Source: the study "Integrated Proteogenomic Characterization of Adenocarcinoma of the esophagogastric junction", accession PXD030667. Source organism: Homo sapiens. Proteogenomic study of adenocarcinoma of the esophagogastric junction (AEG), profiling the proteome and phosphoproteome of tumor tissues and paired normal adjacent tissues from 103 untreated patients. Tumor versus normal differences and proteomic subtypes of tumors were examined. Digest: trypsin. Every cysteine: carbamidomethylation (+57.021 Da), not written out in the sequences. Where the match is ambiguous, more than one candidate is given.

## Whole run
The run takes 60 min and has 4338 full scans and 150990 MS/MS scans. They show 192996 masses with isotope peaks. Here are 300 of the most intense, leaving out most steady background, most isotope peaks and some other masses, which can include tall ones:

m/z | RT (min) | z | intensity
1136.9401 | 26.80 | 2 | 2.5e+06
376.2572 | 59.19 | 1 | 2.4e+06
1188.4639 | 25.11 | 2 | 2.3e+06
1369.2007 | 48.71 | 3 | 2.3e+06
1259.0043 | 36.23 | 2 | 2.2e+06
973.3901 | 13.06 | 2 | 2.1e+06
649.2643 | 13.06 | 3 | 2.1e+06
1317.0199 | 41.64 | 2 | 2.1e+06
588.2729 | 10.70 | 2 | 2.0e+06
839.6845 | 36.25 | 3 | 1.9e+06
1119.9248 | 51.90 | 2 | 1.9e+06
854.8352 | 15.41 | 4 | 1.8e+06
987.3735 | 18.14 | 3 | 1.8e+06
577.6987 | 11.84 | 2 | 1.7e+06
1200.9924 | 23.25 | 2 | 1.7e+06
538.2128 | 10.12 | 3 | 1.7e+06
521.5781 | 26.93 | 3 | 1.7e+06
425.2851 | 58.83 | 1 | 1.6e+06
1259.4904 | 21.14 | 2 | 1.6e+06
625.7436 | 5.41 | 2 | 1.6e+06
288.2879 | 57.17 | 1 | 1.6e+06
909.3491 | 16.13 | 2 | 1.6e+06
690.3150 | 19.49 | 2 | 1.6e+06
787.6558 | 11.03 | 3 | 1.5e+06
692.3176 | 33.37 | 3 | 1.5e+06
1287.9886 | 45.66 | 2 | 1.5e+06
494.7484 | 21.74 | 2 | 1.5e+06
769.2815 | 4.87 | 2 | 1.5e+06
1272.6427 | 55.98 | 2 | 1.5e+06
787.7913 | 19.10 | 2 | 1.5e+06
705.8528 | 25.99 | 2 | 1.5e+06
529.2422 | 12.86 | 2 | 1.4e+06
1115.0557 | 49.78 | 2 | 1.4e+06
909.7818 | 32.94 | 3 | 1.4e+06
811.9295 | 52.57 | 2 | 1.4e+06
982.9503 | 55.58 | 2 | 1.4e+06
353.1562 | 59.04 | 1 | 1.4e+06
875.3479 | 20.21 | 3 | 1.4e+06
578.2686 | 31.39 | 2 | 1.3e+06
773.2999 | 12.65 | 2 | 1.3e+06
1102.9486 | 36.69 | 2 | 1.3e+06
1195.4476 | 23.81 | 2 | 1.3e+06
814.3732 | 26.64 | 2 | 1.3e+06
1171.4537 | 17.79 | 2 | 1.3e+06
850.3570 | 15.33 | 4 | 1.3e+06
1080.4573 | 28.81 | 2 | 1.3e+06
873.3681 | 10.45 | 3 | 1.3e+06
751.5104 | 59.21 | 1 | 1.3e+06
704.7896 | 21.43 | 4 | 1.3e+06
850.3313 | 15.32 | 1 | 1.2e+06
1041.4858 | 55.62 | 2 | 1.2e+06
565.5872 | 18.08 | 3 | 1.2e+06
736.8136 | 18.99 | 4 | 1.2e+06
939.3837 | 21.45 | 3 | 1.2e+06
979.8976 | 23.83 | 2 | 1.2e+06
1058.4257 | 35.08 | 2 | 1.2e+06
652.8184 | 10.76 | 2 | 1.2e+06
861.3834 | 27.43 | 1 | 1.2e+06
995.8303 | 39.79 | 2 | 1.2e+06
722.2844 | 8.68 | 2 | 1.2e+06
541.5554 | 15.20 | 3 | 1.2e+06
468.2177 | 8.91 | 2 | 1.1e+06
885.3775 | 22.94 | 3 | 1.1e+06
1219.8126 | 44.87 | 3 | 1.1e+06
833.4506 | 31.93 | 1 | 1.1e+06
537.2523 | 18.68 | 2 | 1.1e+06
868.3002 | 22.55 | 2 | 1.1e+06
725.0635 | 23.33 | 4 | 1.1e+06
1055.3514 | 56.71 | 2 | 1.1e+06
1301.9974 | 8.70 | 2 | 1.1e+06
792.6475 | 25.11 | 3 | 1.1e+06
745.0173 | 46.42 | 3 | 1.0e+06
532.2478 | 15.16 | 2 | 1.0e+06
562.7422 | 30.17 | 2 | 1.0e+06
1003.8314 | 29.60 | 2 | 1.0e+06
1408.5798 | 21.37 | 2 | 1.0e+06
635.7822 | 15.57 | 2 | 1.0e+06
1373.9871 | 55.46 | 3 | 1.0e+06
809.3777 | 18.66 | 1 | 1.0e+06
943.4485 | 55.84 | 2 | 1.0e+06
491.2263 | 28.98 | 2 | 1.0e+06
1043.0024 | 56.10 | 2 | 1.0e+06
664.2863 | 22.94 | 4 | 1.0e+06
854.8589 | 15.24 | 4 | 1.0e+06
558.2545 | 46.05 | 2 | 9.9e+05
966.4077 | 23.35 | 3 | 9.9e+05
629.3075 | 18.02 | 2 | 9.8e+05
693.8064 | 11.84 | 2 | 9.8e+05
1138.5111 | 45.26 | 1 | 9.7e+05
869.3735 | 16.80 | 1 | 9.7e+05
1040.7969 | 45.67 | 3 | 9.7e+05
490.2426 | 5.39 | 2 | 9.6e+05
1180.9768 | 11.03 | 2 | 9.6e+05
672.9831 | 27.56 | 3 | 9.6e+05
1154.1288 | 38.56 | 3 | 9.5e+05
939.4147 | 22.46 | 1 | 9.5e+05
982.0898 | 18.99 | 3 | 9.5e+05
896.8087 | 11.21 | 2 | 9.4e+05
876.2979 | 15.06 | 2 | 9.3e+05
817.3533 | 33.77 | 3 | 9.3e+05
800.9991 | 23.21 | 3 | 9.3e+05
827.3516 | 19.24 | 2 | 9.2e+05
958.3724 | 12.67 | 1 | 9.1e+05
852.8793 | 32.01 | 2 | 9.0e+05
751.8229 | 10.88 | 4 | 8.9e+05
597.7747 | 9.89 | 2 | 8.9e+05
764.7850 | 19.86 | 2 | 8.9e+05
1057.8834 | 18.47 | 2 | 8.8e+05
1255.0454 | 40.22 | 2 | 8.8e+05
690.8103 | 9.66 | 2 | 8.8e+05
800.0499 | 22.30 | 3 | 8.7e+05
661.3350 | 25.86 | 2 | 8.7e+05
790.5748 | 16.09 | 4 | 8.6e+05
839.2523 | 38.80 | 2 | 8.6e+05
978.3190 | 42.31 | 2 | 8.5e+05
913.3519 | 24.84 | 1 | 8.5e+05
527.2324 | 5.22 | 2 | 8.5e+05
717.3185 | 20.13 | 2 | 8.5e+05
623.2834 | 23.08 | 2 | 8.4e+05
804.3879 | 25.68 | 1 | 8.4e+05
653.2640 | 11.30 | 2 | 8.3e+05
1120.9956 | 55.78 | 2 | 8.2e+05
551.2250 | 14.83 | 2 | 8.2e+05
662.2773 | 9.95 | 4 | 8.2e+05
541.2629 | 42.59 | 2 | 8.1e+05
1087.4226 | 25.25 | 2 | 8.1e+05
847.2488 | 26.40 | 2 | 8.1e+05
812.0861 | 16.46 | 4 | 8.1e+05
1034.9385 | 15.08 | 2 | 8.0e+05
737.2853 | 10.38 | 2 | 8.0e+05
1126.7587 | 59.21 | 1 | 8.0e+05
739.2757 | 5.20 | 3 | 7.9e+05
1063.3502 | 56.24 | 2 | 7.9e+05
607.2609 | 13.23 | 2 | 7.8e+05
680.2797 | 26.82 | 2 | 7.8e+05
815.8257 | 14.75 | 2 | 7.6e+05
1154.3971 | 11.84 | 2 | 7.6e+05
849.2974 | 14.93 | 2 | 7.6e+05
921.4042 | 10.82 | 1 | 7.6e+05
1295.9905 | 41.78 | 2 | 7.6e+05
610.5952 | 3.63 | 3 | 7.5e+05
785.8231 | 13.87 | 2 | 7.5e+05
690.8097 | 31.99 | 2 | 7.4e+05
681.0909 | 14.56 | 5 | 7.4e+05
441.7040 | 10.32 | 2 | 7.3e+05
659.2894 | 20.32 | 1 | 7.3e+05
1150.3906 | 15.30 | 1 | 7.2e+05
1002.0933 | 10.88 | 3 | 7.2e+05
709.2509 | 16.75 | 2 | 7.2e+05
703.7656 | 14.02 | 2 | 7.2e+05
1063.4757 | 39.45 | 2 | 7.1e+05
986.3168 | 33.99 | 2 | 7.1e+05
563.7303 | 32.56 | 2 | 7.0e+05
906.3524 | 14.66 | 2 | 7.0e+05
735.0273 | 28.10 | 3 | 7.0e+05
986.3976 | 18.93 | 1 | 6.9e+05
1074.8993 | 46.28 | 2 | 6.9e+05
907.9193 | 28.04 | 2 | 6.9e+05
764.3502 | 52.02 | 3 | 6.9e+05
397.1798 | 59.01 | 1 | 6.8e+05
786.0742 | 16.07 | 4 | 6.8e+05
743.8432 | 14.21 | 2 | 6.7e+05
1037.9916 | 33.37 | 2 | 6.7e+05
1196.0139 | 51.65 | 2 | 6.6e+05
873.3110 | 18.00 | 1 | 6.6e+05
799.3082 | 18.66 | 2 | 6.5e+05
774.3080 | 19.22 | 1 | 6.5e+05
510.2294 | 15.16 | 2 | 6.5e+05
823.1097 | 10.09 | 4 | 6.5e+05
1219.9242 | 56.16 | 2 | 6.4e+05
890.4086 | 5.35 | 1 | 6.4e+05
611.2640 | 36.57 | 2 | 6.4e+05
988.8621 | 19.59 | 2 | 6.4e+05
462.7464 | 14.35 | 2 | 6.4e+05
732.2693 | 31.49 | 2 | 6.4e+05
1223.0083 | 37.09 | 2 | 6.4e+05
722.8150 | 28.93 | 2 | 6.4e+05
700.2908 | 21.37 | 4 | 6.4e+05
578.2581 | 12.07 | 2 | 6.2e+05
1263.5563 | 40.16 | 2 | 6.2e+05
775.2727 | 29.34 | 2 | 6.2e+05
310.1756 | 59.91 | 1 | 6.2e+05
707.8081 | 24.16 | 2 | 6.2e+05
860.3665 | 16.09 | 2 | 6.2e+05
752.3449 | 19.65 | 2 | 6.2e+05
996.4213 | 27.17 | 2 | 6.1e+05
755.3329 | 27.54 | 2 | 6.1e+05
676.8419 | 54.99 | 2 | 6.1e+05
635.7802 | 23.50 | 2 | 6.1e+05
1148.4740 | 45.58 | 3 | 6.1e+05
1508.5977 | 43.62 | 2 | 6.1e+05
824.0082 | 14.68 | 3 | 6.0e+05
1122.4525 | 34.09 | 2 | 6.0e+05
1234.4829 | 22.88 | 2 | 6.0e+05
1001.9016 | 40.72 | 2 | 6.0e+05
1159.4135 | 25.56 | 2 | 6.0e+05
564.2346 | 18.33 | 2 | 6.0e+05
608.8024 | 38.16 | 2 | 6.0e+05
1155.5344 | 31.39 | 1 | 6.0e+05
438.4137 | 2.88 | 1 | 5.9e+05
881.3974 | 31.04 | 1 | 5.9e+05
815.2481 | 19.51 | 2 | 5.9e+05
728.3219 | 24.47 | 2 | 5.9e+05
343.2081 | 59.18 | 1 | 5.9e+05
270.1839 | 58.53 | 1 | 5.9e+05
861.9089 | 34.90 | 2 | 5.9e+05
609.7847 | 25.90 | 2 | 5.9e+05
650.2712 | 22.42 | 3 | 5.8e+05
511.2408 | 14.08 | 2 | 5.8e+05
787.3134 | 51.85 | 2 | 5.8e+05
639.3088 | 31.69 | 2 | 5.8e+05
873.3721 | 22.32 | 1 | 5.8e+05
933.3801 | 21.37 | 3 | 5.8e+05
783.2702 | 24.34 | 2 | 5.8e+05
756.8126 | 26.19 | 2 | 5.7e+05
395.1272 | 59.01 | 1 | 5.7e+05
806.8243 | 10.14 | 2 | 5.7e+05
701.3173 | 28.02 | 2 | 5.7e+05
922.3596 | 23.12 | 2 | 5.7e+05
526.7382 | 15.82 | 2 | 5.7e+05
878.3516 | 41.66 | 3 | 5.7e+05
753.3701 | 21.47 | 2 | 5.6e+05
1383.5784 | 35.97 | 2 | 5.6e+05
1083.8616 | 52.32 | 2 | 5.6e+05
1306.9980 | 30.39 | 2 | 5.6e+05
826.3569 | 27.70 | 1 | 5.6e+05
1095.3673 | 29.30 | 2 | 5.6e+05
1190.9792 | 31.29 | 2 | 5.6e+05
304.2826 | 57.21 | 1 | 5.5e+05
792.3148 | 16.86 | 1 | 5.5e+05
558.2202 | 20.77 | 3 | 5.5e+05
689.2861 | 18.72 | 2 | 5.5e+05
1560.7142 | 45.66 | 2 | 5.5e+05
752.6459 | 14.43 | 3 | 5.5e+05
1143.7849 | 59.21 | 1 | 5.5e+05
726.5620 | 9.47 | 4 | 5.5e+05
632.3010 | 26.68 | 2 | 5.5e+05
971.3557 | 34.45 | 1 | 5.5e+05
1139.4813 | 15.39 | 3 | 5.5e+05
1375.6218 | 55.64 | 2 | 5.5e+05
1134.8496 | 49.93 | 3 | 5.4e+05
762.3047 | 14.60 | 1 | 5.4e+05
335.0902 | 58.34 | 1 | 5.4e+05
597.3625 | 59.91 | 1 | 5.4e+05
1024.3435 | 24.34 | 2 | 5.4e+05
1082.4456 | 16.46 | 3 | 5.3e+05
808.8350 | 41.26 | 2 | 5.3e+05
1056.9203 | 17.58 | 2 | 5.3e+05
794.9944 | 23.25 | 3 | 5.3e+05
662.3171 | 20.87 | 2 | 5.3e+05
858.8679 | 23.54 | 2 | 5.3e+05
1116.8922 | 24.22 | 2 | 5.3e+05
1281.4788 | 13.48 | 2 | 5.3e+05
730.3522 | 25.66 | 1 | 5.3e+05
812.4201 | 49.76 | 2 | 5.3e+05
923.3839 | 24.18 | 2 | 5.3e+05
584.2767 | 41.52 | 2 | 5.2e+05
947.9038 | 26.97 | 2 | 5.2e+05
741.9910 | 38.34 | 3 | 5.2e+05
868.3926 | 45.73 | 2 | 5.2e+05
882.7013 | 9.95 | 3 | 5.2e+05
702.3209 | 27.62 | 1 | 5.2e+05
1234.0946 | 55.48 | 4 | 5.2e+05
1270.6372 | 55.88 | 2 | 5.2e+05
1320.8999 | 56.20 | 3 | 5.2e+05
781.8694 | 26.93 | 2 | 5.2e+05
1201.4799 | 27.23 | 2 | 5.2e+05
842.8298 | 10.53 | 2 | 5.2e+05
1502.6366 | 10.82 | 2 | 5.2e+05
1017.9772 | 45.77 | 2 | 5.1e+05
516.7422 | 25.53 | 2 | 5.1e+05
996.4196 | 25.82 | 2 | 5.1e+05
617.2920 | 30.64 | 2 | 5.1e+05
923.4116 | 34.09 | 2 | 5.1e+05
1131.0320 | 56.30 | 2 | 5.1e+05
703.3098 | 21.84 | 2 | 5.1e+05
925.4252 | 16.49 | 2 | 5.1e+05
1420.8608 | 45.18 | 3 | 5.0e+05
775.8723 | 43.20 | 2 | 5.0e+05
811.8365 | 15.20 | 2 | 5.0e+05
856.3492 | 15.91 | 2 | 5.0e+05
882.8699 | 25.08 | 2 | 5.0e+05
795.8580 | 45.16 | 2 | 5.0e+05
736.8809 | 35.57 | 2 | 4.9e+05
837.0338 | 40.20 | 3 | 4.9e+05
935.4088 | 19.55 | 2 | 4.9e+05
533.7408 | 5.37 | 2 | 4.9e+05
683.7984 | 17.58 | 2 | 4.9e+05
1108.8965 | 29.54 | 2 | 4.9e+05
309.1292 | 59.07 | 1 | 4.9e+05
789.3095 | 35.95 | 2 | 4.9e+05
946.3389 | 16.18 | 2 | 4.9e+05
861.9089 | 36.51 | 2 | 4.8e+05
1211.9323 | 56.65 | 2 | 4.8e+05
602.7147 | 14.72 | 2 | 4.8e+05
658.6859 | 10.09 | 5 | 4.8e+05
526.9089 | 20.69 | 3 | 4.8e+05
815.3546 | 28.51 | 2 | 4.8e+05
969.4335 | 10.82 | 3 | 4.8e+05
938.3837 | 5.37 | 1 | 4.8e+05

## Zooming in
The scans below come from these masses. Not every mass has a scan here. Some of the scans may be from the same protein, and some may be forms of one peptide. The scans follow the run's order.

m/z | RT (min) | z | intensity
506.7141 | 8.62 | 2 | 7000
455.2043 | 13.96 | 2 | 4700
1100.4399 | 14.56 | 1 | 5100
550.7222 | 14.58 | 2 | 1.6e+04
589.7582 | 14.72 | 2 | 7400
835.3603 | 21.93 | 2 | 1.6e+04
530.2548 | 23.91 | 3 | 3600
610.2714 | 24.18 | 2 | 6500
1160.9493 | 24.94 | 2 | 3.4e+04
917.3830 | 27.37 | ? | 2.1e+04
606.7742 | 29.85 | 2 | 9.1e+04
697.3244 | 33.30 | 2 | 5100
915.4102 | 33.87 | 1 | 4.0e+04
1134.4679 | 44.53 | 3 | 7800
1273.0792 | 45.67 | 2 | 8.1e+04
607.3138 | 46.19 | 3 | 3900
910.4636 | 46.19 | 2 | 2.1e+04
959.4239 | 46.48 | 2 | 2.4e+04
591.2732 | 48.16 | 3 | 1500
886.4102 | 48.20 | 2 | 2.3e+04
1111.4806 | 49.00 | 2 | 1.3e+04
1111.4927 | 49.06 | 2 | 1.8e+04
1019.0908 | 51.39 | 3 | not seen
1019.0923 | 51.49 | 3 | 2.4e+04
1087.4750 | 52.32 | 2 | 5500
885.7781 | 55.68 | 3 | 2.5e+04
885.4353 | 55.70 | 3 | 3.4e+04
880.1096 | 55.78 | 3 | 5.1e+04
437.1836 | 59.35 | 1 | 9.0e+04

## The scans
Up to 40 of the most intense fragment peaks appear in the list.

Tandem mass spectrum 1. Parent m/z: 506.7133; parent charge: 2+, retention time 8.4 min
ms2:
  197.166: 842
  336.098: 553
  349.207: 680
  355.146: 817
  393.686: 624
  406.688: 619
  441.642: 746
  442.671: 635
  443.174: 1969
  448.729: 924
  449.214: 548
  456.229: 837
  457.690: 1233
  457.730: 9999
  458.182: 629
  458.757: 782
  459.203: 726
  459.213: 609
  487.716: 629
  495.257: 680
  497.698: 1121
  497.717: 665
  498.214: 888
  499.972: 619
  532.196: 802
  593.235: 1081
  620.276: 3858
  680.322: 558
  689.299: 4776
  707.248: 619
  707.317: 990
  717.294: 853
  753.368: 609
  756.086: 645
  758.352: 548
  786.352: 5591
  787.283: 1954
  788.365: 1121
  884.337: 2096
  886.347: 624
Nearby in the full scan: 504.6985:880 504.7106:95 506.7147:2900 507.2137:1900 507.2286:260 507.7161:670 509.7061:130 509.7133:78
Putative IDs:
1. KPS(ph)AEMNR | very high, 98%
Source protein: Hematopoietic SH2 domain-containing protein (HSH2D, Q96JZ2)
Annotated peaks:
336.10  internal PS(ph)A
393.69  y7-98^2
442.67  y7^2
457.73  parent-98^2
495.26  b5-98
497.72  parent-18^2
593.24  b5
620.28  y5
689.30  y6-98
707.25  b6-17
786.35  y7-98
787.28  y6
884.34  y7

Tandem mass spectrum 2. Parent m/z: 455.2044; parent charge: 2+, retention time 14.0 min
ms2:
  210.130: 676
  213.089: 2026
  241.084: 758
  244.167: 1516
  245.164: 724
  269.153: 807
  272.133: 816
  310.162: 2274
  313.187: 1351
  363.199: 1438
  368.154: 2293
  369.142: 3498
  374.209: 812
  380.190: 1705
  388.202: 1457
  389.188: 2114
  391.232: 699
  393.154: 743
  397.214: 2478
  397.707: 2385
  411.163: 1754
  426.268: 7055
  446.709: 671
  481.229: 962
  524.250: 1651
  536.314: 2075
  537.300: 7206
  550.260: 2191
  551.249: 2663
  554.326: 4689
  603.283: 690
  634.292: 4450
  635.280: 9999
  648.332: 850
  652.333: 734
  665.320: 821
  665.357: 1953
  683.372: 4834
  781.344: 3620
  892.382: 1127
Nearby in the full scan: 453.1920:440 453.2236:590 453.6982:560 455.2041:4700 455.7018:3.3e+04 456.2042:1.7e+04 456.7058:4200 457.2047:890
Putative IDs:
1. QEQLS(ph)PK | very high, 99%
Source protein: Nuclear receptor coactivator 3 (NCOA3, Q9Y6Q9)
Annotated peaks:
241.08  b2-17
244.17  y2
313.19  y3-98
368.15  b3-18
369.14  b3-17
393.15  y3-18
411.16  y3
426.27  y4-98
524.25  y4
554.33  y5-98
634.29  y5-18
635.28  y5-17
665.32  b6-98
683.37  y6-98
781.34  y6

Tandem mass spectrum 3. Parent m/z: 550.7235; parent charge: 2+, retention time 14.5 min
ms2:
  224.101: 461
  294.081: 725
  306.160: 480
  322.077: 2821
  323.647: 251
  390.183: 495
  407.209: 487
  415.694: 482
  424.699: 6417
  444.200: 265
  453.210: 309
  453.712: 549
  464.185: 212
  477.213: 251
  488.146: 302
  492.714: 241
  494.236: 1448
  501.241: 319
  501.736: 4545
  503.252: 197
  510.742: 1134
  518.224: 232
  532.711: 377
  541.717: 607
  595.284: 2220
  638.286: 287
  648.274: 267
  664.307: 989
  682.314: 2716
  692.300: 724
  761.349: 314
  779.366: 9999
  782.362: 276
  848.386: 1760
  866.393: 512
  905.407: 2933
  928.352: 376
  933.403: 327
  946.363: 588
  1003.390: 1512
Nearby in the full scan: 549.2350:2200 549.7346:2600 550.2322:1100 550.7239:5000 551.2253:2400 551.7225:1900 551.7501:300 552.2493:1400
Putative IDs:
1. PGS(ph)PSTSTMR | very high, 99%
Source protein: Transformation/transcription domain-associated protein (TRRAP, Q9Y4A5)
Annotated peaks:
224.10  b3-98
294.08  a3
306.16  y2
322.08  b3
390.18  y7^2
407.21  y3
424.70  y8-98^2
453.21  y9-98^2
477.21  y4-17
488.15  b5-18
494.24  y4
501.74  parent-98^2
541.72  parent-18^2
595.28  y5
664.31  y6-18
682.31  y6
761.35  y7-18
779.37  y7
848.39  y8-98
905.41  y9-98
928.35  y8-18
946.36  y8
1003.39  y9

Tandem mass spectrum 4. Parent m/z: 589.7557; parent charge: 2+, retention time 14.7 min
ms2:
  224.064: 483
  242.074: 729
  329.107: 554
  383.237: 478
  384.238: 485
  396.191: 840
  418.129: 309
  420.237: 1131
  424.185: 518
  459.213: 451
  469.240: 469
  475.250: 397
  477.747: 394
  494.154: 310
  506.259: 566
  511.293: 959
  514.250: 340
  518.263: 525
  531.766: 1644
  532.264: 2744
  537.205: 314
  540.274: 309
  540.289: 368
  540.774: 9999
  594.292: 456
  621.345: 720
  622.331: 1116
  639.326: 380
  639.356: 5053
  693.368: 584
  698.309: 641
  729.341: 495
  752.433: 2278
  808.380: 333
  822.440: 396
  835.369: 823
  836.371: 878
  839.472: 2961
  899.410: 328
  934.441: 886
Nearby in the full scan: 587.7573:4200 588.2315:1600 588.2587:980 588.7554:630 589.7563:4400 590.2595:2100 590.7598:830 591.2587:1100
Putative IDs:
1. S(ph)GDSIQQHVK | very high, 99%
Source protein: High affinity cAMP-specific and IBMX-insensitive 3',5'-cyclic phosphodiesterase 8B (PDE8B, O95263)
Annotated peaks:
242.07  b3-98
329.11  b4-98
383.24  y3
420.24  y7^2
469.24  y8-17^2
477.75  y8^2
506.26  y9^2
511.29  y4
540.77  parent-98^2
622.33  y5-17
639.36  y5
698.31  b7-98
752.43  y6
822.44  y7-17
835.37  b8-98
836.37  b8-98 iso1
839.47  y7

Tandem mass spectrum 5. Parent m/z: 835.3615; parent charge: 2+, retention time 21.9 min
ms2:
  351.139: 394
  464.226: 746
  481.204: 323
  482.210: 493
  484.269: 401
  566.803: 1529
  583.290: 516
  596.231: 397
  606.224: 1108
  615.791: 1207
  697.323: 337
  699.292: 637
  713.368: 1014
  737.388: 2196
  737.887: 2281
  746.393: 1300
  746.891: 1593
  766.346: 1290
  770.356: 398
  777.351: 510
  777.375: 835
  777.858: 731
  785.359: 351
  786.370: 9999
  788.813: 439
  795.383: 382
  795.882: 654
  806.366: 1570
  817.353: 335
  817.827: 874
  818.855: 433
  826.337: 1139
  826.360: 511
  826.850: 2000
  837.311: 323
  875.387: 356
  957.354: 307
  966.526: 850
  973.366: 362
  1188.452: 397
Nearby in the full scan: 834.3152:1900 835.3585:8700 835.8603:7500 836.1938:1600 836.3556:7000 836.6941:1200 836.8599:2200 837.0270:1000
Putative IDs:
1. GHSSLTNS(ph)PLDSSCK | high, 90%
Source protein: Nuclear receptor coactivator 3 (NCOA3, Q9Y6Q9)
Annotated peaks:
351.14  b4-18
464.23  b5-18
481.20  y4
596.23  y5
697.32  b7
766.35  b8-98
806.37  y7
826.34  parent-18^2
875.39  y8-98
973.37  y8
1188.45  y10

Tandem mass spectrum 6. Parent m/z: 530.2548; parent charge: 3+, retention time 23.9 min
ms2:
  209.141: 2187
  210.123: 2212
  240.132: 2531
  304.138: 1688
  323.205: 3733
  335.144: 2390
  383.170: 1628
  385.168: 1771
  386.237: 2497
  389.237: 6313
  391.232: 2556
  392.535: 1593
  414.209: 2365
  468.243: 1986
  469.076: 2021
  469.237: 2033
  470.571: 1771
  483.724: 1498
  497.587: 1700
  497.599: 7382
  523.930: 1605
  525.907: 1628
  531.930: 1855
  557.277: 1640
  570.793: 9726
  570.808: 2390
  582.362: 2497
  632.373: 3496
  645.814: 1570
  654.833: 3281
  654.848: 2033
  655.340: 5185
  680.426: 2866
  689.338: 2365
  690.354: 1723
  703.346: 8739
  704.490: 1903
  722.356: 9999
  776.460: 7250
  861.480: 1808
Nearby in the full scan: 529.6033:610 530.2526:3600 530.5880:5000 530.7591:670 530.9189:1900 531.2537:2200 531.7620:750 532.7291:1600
Putative IDs:
1. LS(ph)PAPLAHPSHPER | high, 90%
Source protein: Transmembrane protein 131 (TMEM131, Q92545)
Annotated peaks:
497.60  parent-98^3
570.79  y10^2
632.37  b7-98
654.85  y12^2
722.36  y6

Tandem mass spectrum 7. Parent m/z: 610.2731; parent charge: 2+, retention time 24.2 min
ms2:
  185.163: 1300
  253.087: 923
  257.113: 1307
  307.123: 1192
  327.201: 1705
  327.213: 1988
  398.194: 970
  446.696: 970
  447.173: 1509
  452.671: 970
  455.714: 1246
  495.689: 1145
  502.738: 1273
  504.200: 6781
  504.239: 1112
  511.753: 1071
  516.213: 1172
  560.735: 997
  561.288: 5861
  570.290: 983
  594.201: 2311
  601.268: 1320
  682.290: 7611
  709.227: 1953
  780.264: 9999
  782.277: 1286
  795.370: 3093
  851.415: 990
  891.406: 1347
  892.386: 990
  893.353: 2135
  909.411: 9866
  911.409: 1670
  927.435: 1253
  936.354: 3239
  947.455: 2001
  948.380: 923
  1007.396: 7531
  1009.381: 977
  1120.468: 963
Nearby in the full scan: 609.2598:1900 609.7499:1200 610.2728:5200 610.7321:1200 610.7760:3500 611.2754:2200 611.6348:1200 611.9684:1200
Putative IDs:
1. VINLADS(ph)HDR | very high, 99%
Source protein: Transformation/transcription domain-associated protein (TRRAP, Q9Y4A5)
Annotated peaks:
185.16  a2
327.20  b3
398.19  y7-98^2
447.17  y7^2
495.69  y8-17^2
504.20  y8^2
511.75  y9-98^2
560.74  y9^2
561.29  parent-98^2
594.20  y4
601.27  parent-18^2
682.29  y6-98
709.23  y5
780.26  y6
795.37  y7-98
893.35  y7
909.41  y8-98
947.46  b9-98
1007.40  y8
1120.47  y9

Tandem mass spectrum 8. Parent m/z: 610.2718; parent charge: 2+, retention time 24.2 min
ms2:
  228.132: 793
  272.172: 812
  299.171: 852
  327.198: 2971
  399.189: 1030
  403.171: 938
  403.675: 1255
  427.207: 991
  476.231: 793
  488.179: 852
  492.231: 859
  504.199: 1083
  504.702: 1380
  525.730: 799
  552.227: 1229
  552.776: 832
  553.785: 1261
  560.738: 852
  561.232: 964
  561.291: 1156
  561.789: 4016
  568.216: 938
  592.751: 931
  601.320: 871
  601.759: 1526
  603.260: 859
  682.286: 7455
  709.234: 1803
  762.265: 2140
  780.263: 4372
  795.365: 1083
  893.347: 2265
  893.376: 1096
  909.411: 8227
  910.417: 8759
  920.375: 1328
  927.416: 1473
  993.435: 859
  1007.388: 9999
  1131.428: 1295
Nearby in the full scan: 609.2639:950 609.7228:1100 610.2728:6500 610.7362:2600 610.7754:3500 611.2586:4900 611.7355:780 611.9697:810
The same precursor as scan 7 and at about the same time. The peaks in common include scan 7's b3, y5, y6, y7, y8, y8^2 and y9^2.
Putative IDs:
1. VINLADS(ph)HDR | very high, 99%
Source protein: Transformation/transcription domain-associated protein (TRRAP, Q9Y4A5)
Annotated peaks:
228.13  internal IN
299.17  internal NLA
327.20  b3
427.21  y3
504.20  y8^2
552.23  y9-17^2
560.74  y9^2
561.29  parent-98^2
601.76  parent-17^2
682.29  y6-98
709.23  y5
780.26  y6
795.37  y7-98
893.35  y7
909.41  y8-98
910.42  y8-98 iso1
1007.39  y8

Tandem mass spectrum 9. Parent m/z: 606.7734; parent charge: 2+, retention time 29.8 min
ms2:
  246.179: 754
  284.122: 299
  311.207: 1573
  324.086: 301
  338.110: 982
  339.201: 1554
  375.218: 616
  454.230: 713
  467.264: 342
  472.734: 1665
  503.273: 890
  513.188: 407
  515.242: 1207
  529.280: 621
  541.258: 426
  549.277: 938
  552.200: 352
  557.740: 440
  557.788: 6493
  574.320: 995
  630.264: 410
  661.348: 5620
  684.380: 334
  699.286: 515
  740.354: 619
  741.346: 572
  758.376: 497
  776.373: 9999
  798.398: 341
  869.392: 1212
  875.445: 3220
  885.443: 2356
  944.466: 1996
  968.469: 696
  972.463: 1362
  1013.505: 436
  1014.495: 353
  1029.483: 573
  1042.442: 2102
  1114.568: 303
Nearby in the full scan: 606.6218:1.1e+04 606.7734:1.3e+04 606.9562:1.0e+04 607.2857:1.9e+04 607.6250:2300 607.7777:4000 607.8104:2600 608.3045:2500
Putative IDs:
1. GLS(ph)VDSAQEVK | very high, 99%
Source protein: Transformation/transcription domain-associated protein (TRRAP, Q9Y4A5)
Annotated peaks:
246.18  y2
338.11  b3
339.20  b4-98
375.22  y3
454.23  b5-98
472.73  y9-98^2
503.27  y4
529.28  y10-98^2
541.26  b6-98
552.20  b5
557.79  parent-98^2
574.32  y5
661.35  y6
740.35  b8-98
758.38  y7-18
776.37  y7
869.39  b9-98
875.45  y8
944.47  y9-98
968.47  b10-98
1042.44  y9

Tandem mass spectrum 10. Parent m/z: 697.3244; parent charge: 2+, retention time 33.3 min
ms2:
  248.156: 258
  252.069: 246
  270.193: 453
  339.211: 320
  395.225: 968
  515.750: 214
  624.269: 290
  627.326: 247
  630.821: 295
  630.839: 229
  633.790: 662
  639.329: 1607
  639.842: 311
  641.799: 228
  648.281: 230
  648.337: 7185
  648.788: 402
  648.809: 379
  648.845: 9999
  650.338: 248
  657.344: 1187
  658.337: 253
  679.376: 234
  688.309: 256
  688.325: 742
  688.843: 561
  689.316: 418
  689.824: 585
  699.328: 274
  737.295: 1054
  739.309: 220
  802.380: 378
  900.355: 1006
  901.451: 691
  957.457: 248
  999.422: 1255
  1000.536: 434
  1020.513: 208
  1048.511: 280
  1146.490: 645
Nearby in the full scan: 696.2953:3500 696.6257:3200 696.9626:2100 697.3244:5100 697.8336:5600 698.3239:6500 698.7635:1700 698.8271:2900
Putative IDs:
1. RLS(ph)GNEYVFTK | very high, 99%
Source protein: High affinity cAMP-specific and IBMX-insensitive 3',5'-cyclic phosphodiesterase 8B (PDE8B, O95263)
Annotated peaks:
248.16  y2
270.19  b2
339.21  b3-98
395.23  y3
624.27  b10^2
639.33  b6-98
648.34  parent-98^2
648.85  parent-98^2 iso1
657.34  y5
688.33  parent-18^2
737.30  b6
802.38  b7-98
900.36  b7
901.45  b8-98
957.46  y8
999.42  b8
1048.51  b9-98
1146.49  b9

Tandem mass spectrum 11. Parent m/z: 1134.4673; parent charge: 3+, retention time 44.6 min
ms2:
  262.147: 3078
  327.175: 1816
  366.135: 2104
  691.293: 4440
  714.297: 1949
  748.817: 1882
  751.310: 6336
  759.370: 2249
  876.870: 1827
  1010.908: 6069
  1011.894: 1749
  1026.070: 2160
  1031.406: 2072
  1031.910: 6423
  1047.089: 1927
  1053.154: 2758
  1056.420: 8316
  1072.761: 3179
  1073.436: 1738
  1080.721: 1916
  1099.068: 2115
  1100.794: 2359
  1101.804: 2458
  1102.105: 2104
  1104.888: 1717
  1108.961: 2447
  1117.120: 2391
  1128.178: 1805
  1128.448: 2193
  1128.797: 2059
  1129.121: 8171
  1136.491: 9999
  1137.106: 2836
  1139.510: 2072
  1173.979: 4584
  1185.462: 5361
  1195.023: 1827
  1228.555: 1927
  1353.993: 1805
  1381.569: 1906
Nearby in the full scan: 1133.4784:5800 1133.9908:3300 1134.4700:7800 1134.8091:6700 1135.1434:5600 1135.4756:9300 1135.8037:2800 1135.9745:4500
Putative IDs:
1. VSNQDSKS(ph)PLGFYCDQNPVESSMCQSNSR | low, 55%
2. VS(ph)NQDSKSPLGFYCDQNPVESSMCQSNSR | very low, 15%
3. VSNQDS(ph)KSPLGFYCDQNPVESSMCQSNSR | very low, 15%
4. VSNQDSKSPLGFY(ph)CDQNPVESSMCQSNSR | very low, 5%
Source protein: Nuclear receptor coactivator 3 (NCOA3, Q9Y6Q9)
Annotated peaks, taking the likeliest candidate:
262.15  y2
691.29  y12^2
751.31  y6
759.37  b7
1010.91  b17^2
1031.41  y17^2
1056.42  y9
1101.80  parent-98^3
1108.96  b19^2
1128.45  parent-18^3
1128.80  parent-17^3
1136.49  b10
1185.46  y10
1381.57  y12

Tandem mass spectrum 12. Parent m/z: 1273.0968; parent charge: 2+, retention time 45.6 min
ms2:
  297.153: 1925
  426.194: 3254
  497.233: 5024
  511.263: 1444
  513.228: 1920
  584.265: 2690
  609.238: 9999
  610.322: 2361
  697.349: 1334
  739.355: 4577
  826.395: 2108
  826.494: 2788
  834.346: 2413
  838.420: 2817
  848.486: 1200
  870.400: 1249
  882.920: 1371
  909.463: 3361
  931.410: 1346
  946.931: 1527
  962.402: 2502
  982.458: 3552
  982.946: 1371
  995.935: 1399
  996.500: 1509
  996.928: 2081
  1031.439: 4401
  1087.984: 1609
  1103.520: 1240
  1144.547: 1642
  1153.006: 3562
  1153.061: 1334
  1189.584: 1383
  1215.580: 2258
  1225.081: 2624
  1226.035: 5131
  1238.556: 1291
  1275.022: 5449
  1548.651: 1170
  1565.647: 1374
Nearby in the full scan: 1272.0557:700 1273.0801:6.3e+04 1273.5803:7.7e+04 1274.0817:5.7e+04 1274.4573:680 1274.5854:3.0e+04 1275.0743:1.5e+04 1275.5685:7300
Putative IDs: no peptide assigned

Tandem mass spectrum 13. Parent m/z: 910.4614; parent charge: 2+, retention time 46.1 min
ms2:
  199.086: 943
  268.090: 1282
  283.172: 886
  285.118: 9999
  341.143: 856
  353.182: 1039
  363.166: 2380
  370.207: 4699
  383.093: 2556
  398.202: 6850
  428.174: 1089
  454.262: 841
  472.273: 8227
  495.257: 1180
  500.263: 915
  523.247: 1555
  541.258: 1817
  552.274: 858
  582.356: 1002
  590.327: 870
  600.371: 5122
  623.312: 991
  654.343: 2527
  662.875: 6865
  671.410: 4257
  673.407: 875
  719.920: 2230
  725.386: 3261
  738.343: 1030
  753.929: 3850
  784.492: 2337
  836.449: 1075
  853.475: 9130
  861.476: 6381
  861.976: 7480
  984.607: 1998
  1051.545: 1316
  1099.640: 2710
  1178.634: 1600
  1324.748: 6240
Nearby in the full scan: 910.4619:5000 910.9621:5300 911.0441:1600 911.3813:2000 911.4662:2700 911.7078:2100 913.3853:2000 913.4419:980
Putative IDs:
1. SQS(ph)LPGADSLLAKPIDK | high, 90%
2. S(ph)QSLPGADSLLAKPIDK | very low, 10%
Source protein: Transformation/transcription domain-associated protein (TRRAP, Q9Y4A5)
Annotated peaks, taking the likeliest candidate:
285.12  b3-98
341.14  internal PGAD
383.09  b3
398.20  b4-98
428.17  internal PGADS
454.26  y4-18
472.27  y4
495.26  b5-98
541.26  internal PGADSL
552.27  b6-98
582.36  y5-18
600.37  y5
623.31  b7-98
662.88  y13^2
671.41  y6
738.34  b8-98
753.93  y15-98^2
784.49  y7
861.48  parent-98^2
861.98  parent-98^2 iso1
984.61  y9
1051.55  b11-98
1099.64  y10
1324.75  y13

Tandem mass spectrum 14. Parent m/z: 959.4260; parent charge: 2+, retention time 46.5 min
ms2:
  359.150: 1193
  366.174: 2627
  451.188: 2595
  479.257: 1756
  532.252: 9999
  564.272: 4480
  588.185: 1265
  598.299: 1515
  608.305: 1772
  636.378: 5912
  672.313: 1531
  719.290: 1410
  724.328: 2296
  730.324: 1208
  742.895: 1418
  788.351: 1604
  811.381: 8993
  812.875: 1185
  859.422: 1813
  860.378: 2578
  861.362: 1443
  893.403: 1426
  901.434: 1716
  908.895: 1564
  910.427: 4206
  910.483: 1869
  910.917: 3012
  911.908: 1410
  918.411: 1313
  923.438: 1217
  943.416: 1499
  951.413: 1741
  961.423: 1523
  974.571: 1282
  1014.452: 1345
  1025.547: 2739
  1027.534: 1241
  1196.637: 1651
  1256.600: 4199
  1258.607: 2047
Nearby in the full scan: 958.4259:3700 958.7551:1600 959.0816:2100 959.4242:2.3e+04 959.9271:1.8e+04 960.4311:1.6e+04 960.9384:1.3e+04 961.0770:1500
Putative IDs:
1. TPHDILEDINAS(ph)PEMR | high, 90%
Source protein: Nuclear receptor coactivator 3 (NCOA3, Q9Y6Q9)
Annotated peaks:
366.17  internal HDI
451.19  b4
479.26  internal HDIL
532.25  y4
564.27  b5
672.31  y6-98
811.38  y14-98^2
860.38  y14^2
908.90  y15^2
910.43  parent-98^2
1014.45  y9-98
1256.60  y11-98

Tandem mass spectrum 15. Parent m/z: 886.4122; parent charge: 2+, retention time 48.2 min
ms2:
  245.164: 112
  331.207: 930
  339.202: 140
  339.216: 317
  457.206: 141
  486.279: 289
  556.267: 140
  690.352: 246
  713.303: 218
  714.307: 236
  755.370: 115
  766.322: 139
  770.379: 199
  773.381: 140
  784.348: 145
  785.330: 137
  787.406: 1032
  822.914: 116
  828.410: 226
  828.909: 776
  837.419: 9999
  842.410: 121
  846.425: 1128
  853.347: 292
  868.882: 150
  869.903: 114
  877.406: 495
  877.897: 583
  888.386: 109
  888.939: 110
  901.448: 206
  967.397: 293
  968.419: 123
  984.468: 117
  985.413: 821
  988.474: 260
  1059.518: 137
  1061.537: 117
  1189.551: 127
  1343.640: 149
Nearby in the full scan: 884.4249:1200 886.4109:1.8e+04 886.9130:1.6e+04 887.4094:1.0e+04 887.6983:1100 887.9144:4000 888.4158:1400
Putative IDs:
1. RLS(ph)FEASNPPFDVGR | very high, 99%
Source protein: Transmembrane protein 131 (TMEM131, Q92545)
Annotated peaks:
331.21  y3
339.22  b3-98
457.21  internal PPFD
486.28  b4-98
690.35  y6
713.30  b5
766.32  b6-18
770.38  y7-17
773.38  b7-98
784.35  b6
787.41  y7
837.42  parent-98^2
853.35  b7-18
877.41  parent-18^2
877.90  parent-17^2
901.45  y8
967.40  b8-18
985.41  b8
988.47  y9
1059.52  y10
1343.64  b12-98

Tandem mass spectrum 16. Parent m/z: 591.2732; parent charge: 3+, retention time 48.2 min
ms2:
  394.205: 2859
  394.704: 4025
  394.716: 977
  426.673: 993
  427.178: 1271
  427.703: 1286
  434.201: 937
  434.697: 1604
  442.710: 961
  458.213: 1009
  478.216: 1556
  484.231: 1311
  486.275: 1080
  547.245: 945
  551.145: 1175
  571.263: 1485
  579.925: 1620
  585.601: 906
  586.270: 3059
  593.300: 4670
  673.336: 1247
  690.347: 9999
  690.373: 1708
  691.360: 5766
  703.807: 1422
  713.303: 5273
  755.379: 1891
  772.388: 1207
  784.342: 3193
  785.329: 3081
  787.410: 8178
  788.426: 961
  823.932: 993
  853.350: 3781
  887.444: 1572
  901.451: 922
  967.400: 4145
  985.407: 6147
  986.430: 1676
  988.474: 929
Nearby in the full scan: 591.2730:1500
The same neutral mass as scan 15, at another charge and at about the same time. Recurring here: scan 15's b5, b6, b8, y6, y7, y8 and y9.
Putative IDs:
1. RLS(ph)FEASNPPFDVGR | very high, 99%
Source protein: Transmembrane protein 131 (TMEM131, Q92545)
Annotated peaks:
394.21  y7^2
427.18  b7-18^2
442.71  y8-17^2
486.28  b4-98
585.60  parent-17^3
586.27  y11-17^2
593.30  y5
673.34  y6-17
690.35  y6
713.30  b5
784.34  b6
787.41  y7
853.35  b7-18
887.44  b8-98
901.45  y8
967.40  b8-18
985.41  b8
988.47  y9

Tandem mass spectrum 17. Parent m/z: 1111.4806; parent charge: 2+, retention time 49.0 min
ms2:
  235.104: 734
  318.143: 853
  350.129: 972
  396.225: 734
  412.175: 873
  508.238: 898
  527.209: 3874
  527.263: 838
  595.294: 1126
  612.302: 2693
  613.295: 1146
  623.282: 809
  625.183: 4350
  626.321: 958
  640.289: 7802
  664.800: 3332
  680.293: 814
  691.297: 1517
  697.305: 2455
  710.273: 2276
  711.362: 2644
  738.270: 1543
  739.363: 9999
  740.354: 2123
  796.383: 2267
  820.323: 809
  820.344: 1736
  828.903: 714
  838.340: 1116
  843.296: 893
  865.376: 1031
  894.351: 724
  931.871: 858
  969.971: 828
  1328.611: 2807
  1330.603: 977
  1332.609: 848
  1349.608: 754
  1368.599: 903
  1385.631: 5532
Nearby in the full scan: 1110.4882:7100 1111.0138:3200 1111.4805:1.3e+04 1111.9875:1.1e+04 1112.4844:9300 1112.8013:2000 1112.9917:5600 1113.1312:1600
Putative IDs:
1. NS(ph)LDDLVGPPSNLEGQSDER | high, 90%
Source protein: Nuclear receptor coactivator 3 (NCOA3, Q9Y6Q9)
Annotated peaks:
412.18  b4-98
527.21  b5-98
625.18  b5
640.29  b6-98
664.80  y12^2
691.30  y6
710.27  a6
738.27  b6
739.36  b7-98
796.38  b8-98
820.32  b7-17
820.34  y7
894.35  b8
1328.61  y12
1368.60  y13-17
1385.63  y13

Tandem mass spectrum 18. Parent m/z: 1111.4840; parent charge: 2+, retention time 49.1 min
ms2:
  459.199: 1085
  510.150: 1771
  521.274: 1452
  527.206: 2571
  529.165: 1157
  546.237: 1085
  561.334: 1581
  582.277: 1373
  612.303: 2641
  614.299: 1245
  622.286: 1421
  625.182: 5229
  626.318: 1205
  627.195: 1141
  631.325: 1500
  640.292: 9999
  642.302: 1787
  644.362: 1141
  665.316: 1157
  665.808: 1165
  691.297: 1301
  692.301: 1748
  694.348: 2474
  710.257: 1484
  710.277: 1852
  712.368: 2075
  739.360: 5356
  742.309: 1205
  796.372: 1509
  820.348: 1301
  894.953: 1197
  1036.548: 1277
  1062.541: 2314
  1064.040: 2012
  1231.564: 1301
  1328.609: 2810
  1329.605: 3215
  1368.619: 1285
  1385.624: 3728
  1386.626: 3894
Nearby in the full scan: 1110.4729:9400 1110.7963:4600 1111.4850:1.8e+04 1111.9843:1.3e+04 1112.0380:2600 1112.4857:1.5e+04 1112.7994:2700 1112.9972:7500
Same precursor as scan 17 and at about the same time. The peaks in common include that scan's b5, y6, y7, y12 and y13.
Putative IDs:
1. NS(ph)LDDLVGPPSNLEGQSDER | high, 90%
Source protein: Nuclear receptor coactivator 3 (NCOA3, Q9Y6Q9)
Annotated peaks:
510.15  b4
527.21  b5-98
625.18  b5
640.29  b6-98
691.30  y6
739.36  b7-98
796.37  b8-98
820.35  y7
1231.56  y11
1328.61  y12
1329.61  y12 iso1
1368.62  y13-17
1385.62  y13
1386.63  y13 iso1

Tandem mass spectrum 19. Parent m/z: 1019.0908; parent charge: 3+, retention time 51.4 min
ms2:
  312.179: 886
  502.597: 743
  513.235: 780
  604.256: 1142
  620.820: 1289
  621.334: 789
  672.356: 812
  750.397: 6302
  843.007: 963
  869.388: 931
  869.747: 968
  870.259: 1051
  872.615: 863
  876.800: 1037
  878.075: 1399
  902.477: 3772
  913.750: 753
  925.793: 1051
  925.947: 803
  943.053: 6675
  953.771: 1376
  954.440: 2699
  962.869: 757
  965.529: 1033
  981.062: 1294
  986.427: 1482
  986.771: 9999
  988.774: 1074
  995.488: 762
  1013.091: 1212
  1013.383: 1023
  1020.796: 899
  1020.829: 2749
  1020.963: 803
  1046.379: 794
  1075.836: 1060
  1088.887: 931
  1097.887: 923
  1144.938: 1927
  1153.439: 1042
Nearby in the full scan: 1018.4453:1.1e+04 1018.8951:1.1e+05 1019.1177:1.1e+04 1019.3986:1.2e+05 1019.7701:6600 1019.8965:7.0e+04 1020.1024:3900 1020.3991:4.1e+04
Putative IDs:
1. LDPYDSSEDDKEY(ph)VGFAT(ph)LPNQVHR | very low, 10%
2. LDPYDS(ph)SEDDKEY(ph)VGFATLPNQVHR | very low, 10%
3. LDPYDS(ph)SEDDKEYVGFAT(ph)LPNQVHR | very low, 10%
4. LDPYDSS(ph)EDDKEY(ph)VGFATLPNQVHR | very low, 10%
Source protein: Septin-4 (SEPTIN4, O43236), if the peptide is right
Annotated peaks, taking the likeliest candidate:
312.18  y2
604.26  b5
750.40  y6
986.43  parent-98^3
1013.09  parent-18^3
1144.94  b19-17^2
1153.44  b19^2

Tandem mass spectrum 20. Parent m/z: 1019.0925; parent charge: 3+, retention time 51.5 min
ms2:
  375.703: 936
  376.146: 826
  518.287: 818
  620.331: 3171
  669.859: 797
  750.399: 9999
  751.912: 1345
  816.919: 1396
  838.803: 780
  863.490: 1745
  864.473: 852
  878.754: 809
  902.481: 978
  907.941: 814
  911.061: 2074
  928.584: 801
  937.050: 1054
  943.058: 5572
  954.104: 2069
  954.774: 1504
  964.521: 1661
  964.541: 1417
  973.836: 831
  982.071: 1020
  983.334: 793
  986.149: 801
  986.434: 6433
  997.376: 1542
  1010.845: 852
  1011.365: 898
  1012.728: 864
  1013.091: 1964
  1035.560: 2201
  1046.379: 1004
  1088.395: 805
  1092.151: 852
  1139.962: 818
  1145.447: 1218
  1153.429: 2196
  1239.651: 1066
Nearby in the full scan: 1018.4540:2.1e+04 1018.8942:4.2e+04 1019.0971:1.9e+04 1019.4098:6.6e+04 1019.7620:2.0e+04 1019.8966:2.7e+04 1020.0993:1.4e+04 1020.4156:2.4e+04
Putative IDs:
1. LDPYDS(ph)S(ph)EDDKEYVGFATLPNQVHR | low, 40%
2. LDPY(ph)DSS(ph)EDDKEYVGFATLPNQVHR | very low, 10%
3. LDPYDS(ph)SEDDKEY(ph)VGFATLPNQVHR | very low, 10%
4. LDPY(ph)DS(ph)SEDDKEYVGFATLPNQVHR | very low, 10%
Source protein: Septin-4 (SEPTIN4, O43236), if the peptide is right
Annotated peaks, taking the likeliest candidate:
375.70  y6^2
376.15  internal DPY
518.29  y9^2
620.33  y11^2
669.86  y12^2
750.40  y6
863.49  y7
943.06  y23^3
964.54  y8
986.43  parent-98^3
997.38  b17-98^2
1010.85  b16^2
1013.09  parent-18^3
1035.56  y9
1046.38  b17^2
1088.40  b18-17^2
1153.43  b19^2
1239.65  y11

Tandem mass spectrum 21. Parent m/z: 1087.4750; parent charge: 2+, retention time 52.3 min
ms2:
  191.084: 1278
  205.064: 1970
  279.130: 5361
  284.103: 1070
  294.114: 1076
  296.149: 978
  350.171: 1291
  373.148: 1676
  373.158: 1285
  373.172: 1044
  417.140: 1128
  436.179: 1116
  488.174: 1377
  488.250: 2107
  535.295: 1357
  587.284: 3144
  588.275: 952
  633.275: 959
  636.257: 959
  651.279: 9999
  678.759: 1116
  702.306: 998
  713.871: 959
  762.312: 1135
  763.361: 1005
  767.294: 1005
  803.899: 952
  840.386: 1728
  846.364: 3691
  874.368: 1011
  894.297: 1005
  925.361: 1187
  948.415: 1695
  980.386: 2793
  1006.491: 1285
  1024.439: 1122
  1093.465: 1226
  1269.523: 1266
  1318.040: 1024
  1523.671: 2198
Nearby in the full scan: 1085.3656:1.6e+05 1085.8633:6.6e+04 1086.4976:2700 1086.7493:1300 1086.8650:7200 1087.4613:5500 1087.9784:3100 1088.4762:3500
Putative IDs:
1. TKHS(ph)VESMITTLDPGM(ox)APY | moderate, 65%
2. T(ph)KHSVESMITTLDPGM(ox)APY | very low, 25%
Source protein: Protein PRRC1 (PRRC1, Q96M27)
Annotated peaks, taking the likeliest candidate:
205.06  internal GM(ox)
279.13  y2
350.17  y3
417.14  internal DPGM(ox)
535.30  b5-98
633.28  b5
651.28  y6
702.31  y7-64
762.31  b6
948.42  b17^2
980.39  b8
1093.47  b9
1523.67  b13

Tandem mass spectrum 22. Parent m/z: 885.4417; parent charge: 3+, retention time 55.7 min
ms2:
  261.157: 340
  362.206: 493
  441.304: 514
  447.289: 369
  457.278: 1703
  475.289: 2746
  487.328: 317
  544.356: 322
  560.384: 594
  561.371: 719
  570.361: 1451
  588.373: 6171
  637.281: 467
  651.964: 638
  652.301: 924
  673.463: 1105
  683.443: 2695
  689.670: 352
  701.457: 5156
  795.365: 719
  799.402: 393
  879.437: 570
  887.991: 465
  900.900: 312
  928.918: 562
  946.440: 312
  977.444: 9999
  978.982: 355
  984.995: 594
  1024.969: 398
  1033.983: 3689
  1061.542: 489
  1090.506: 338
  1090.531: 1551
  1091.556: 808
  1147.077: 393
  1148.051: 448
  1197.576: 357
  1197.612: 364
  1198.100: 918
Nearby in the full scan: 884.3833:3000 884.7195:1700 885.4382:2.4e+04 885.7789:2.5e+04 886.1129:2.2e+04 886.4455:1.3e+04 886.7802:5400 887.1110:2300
Putative IDs:
1. FITLLLPGGAQTAVRPGS(ph)PSTSTM(ox)R | high, 85%
Source protein: Transformation/transcription domain-associated protein (TRRAP, Q9Y4A5)
Annotated peaks:
261.16  b2
362.21  b3
441.30  internal ITLL
457.28  b4-18
475.29  b4
570.36  b5-18
588.37  b5
673.46  a6
683.44  b6-18
701.46  b6
795.37  y7
879.44  parent-18^3
928.92  y18^2
977.44  y19^2
985.00  y20-98^2
1024.97  y20-18^2
1033.98  y20^2
1090.53  y21^2
1147.08  y22^2

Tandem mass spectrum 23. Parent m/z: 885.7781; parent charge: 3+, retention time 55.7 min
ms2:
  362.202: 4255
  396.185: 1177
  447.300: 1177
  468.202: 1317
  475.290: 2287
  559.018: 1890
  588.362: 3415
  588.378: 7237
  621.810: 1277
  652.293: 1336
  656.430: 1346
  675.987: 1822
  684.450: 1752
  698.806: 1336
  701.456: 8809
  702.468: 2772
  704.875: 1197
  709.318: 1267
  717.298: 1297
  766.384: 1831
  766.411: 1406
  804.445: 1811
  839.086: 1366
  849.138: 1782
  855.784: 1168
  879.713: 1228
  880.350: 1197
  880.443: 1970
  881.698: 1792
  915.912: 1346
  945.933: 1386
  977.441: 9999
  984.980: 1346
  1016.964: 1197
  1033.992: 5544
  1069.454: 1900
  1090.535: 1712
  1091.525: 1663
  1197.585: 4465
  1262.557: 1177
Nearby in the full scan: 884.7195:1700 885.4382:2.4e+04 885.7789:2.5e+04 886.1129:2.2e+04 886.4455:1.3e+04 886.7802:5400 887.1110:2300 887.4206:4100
Putative IDs:
1. FITLLLPGGAQTAVRPGS(ph)PSTSTM(ox)R selected as M+1 | very low, 20%
2. FITLLLPGGAQTAVRPGSPS(ph)TSTM(ox)R selected as M+1 | very low, 15%
3. FITLLLPGGAQTAVRPGSPSTS(ph)TM(ox)R selected as M+1 | very low, 10%
Source protein: Transformation/transcription domain-associated protein (TRRAP, Q9Y4A5), if the peptide is right
Annotated peaks, taking the likeliest candidate:
362.20  b3
475.29  b4
588.38  b5
701.46  b6
977.44  y19^2
984.98  y20-98^2
1033.99  y20^2
1090.54  y21^2
1197.59  y23^2

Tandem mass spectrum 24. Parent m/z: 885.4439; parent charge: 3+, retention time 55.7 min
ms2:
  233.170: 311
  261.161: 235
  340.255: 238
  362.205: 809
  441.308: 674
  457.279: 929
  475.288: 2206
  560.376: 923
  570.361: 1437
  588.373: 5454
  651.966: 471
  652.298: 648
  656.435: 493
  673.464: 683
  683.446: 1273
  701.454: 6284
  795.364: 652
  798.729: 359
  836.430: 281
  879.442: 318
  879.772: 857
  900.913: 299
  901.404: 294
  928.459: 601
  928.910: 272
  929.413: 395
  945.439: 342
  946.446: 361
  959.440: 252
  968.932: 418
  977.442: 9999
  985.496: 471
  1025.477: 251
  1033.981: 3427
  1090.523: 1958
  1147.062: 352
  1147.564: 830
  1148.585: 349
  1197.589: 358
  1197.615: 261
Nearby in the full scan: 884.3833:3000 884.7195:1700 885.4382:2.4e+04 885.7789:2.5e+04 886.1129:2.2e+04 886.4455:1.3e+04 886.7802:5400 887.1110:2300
Same precursor as scan 22 and at about the same time. The peaks in common include scan 22's b5, b6, y7, y18^2, y19^2, y20^2, y21^2 and y22^2.
Putative IDs:
1. FITLLLPGGAQTAVRPGS(ph)PSTSTM(ox)R | high, 85%
Source protein: Transformation/transcription domain-associated protein (TRRAP, Q9Y4A5)
Annotated peaks:
261.16  b2
340.26  internal LLL
362.21  b3
457.28  b4-18
475.29  b4
560.38  a5
570.36  b5-18
588.37  b5
673.46  a6
683.45  b6-18
701.45  b6
795.36  y7
798.73  y23^3
879.44  parent-18^3
879.77  parent-17^3
928.46  y19-98^2
928.91  y18^2
929.41  y18^2 iso1
945.44  y19-64^2
968.93  y19-17^2
977.44  y19^2
1025.48  y20-17^2
1033.98  y20^2
1090.52  y21^2
1147.06  y22^2
1147.56  y22^2 iso1
1148.59  y23-98^2
1197.59  y23^2

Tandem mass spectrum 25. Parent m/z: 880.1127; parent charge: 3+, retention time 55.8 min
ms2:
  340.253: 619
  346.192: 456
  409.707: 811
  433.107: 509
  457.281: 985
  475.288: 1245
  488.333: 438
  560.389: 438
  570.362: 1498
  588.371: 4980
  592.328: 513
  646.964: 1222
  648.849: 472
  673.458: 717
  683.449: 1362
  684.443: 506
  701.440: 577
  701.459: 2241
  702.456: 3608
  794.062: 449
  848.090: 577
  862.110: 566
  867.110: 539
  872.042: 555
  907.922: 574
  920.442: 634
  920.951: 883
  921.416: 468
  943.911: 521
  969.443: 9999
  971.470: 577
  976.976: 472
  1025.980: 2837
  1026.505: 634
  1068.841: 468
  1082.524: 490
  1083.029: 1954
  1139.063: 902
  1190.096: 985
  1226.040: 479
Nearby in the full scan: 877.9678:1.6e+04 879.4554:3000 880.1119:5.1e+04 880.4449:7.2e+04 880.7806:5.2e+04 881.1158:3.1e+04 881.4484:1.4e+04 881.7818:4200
Putative IDs:
1. FITLLLPGGAQTAVRPGS(ph)PSTSTMR | very low, 25%
2. FITLLLPGGAQTAVRPGSPS(ph)TSTMR | very low, 15%
3. FITLLLPGGAQTAVRPGSPSTS(ph)TMR | very low, 10%
Source protein: Transformation/transcription domain-associated protein (TRRAP, Q9Y4A5), if the peptide is right
Annotated peaks, taking the likeliest candidate:
457.28  b4-18
475.29  b4
570.36  b5-18
588.37  b5
673.46  a6
683.45  b6-18
701.46  b6
920.44  y19-98^2
920.95  y19-98^2 iso1
969.44  y19^2
1025.98  y20^2
1082.52  y21^2
1139.06  y22^2

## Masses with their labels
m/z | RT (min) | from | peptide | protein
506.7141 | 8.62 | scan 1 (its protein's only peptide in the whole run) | KPS(ph)AEMNR | HSH2D (rests on one peptide)
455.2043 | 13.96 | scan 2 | QEQLS(ph)PK | NCOA3
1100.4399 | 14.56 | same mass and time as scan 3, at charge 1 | PGS(ph)PSTSTMR | TRRAP
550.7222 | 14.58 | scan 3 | PGS(ph)PSTSTMR | TRRAP
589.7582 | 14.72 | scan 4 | S(ph)GDSIQQHVK | PDE8B
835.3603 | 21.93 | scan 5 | GHSSLTNS(ph)PLDSSCK | NCOA3
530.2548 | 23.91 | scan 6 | LS(ph)PAPLAHPSHPER | TMEM131
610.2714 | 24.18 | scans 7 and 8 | VINLADS(ph)HDR | TRRAP
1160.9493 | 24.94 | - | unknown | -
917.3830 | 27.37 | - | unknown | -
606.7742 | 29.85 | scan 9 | GLS(ph)VDSAQEVK | TRRAP
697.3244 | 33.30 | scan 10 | RLS(ph)GNEYVFTK | PDE8B
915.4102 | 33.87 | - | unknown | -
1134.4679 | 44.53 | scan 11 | VSNQDSKS(ph)PLGFYCDQNPVESSMCQSNSR (site uncertain) | NCOA3
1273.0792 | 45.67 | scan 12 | unknown | -
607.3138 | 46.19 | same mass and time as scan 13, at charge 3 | SQS(ph)LPGADSLLAKPIDK (site uncertain) | TRRAP
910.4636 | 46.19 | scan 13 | SQS(ph)LPGADSLLAKPIDK (site uncertain) | TRRAP
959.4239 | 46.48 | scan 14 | TPHDILEDINAS(ph)PEMR | NCOA3
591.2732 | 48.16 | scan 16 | RLS(ph)FEASNPPFDVGR | TMEM131
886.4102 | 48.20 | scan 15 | RLS(ph)FEASNPPFDVGR | TMEM131
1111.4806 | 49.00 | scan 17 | NS(ph)LDDLVGPPSNLEGQSDER | NCOA3
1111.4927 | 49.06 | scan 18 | NS(ph)LDDLVGPPSNLEGQSDER | NCOA3
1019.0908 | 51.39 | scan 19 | LDPYDSSEDDKEY(ph)VGFAT(ph)LPNQVHR (only a guess) | SEPTIN4, if the peptide is right
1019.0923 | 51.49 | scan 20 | LDPYDS(ph)S(ph)EDDKEYVGFATLPNQVHR (only a guess) | SEPTIN4, if the peptide is right
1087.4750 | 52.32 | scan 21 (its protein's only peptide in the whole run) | TKHS(ph)VESMITTLDPGM(ox)APY (site uncertain) | PRRC1 (rests on one peptide)
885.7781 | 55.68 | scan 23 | FITLLLPGGAQTAVRPGS(ph)PSTSTM(ox)R selected as M+1 (only a guess) | TRRAP, if the peptide is right
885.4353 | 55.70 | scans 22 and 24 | FITLLLPGGAQTAVRPGS(ph)PSTSTM(ox)R | TRRAP
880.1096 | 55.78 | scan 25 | FITLLLPGGAQTAVRPGS(ph)PSTSTMR (only a guess) | TRRAP, if the peptide is right
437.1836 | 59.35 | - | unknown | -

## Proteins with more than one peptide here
- Scans 2, 5, 11, 14, 17 and 18: 5 peptides of Nuclear receptor coactivator 3 (NCOA3, Q9Y6Q9). These scans cover residues 203-218, 562-590, 633-647, 724-730 and 1032-1051 of its 1424 residues.
- Scans 3, 7, 8, 9, 13, 22 and 24: 5 peptides of Transformation/transcription domain-associated protein (TRRAP, Q9Y4A5). These scans cover residues 1611-1635, 2049-2059, 2075-2091 and 2524-2533 of its 3859 residues. Scans 23 and 25 may belong here too.
- Scans 4 and 10: 2 peptides of High affinity cAMP-specific and IBMX-insensitive 3',5'-cyclic phosphodiesterase 8B (PDE8B, O95263). These scans cover residues 351-360 and 515-525 of its 885 residues.
- Scans 6, 15 and 16: 2 peptides of Transmembrane protein 131 (TMEM131, Q92545). These scans cover residues 1153-1167 and 1321-1334 of its 1883 residues.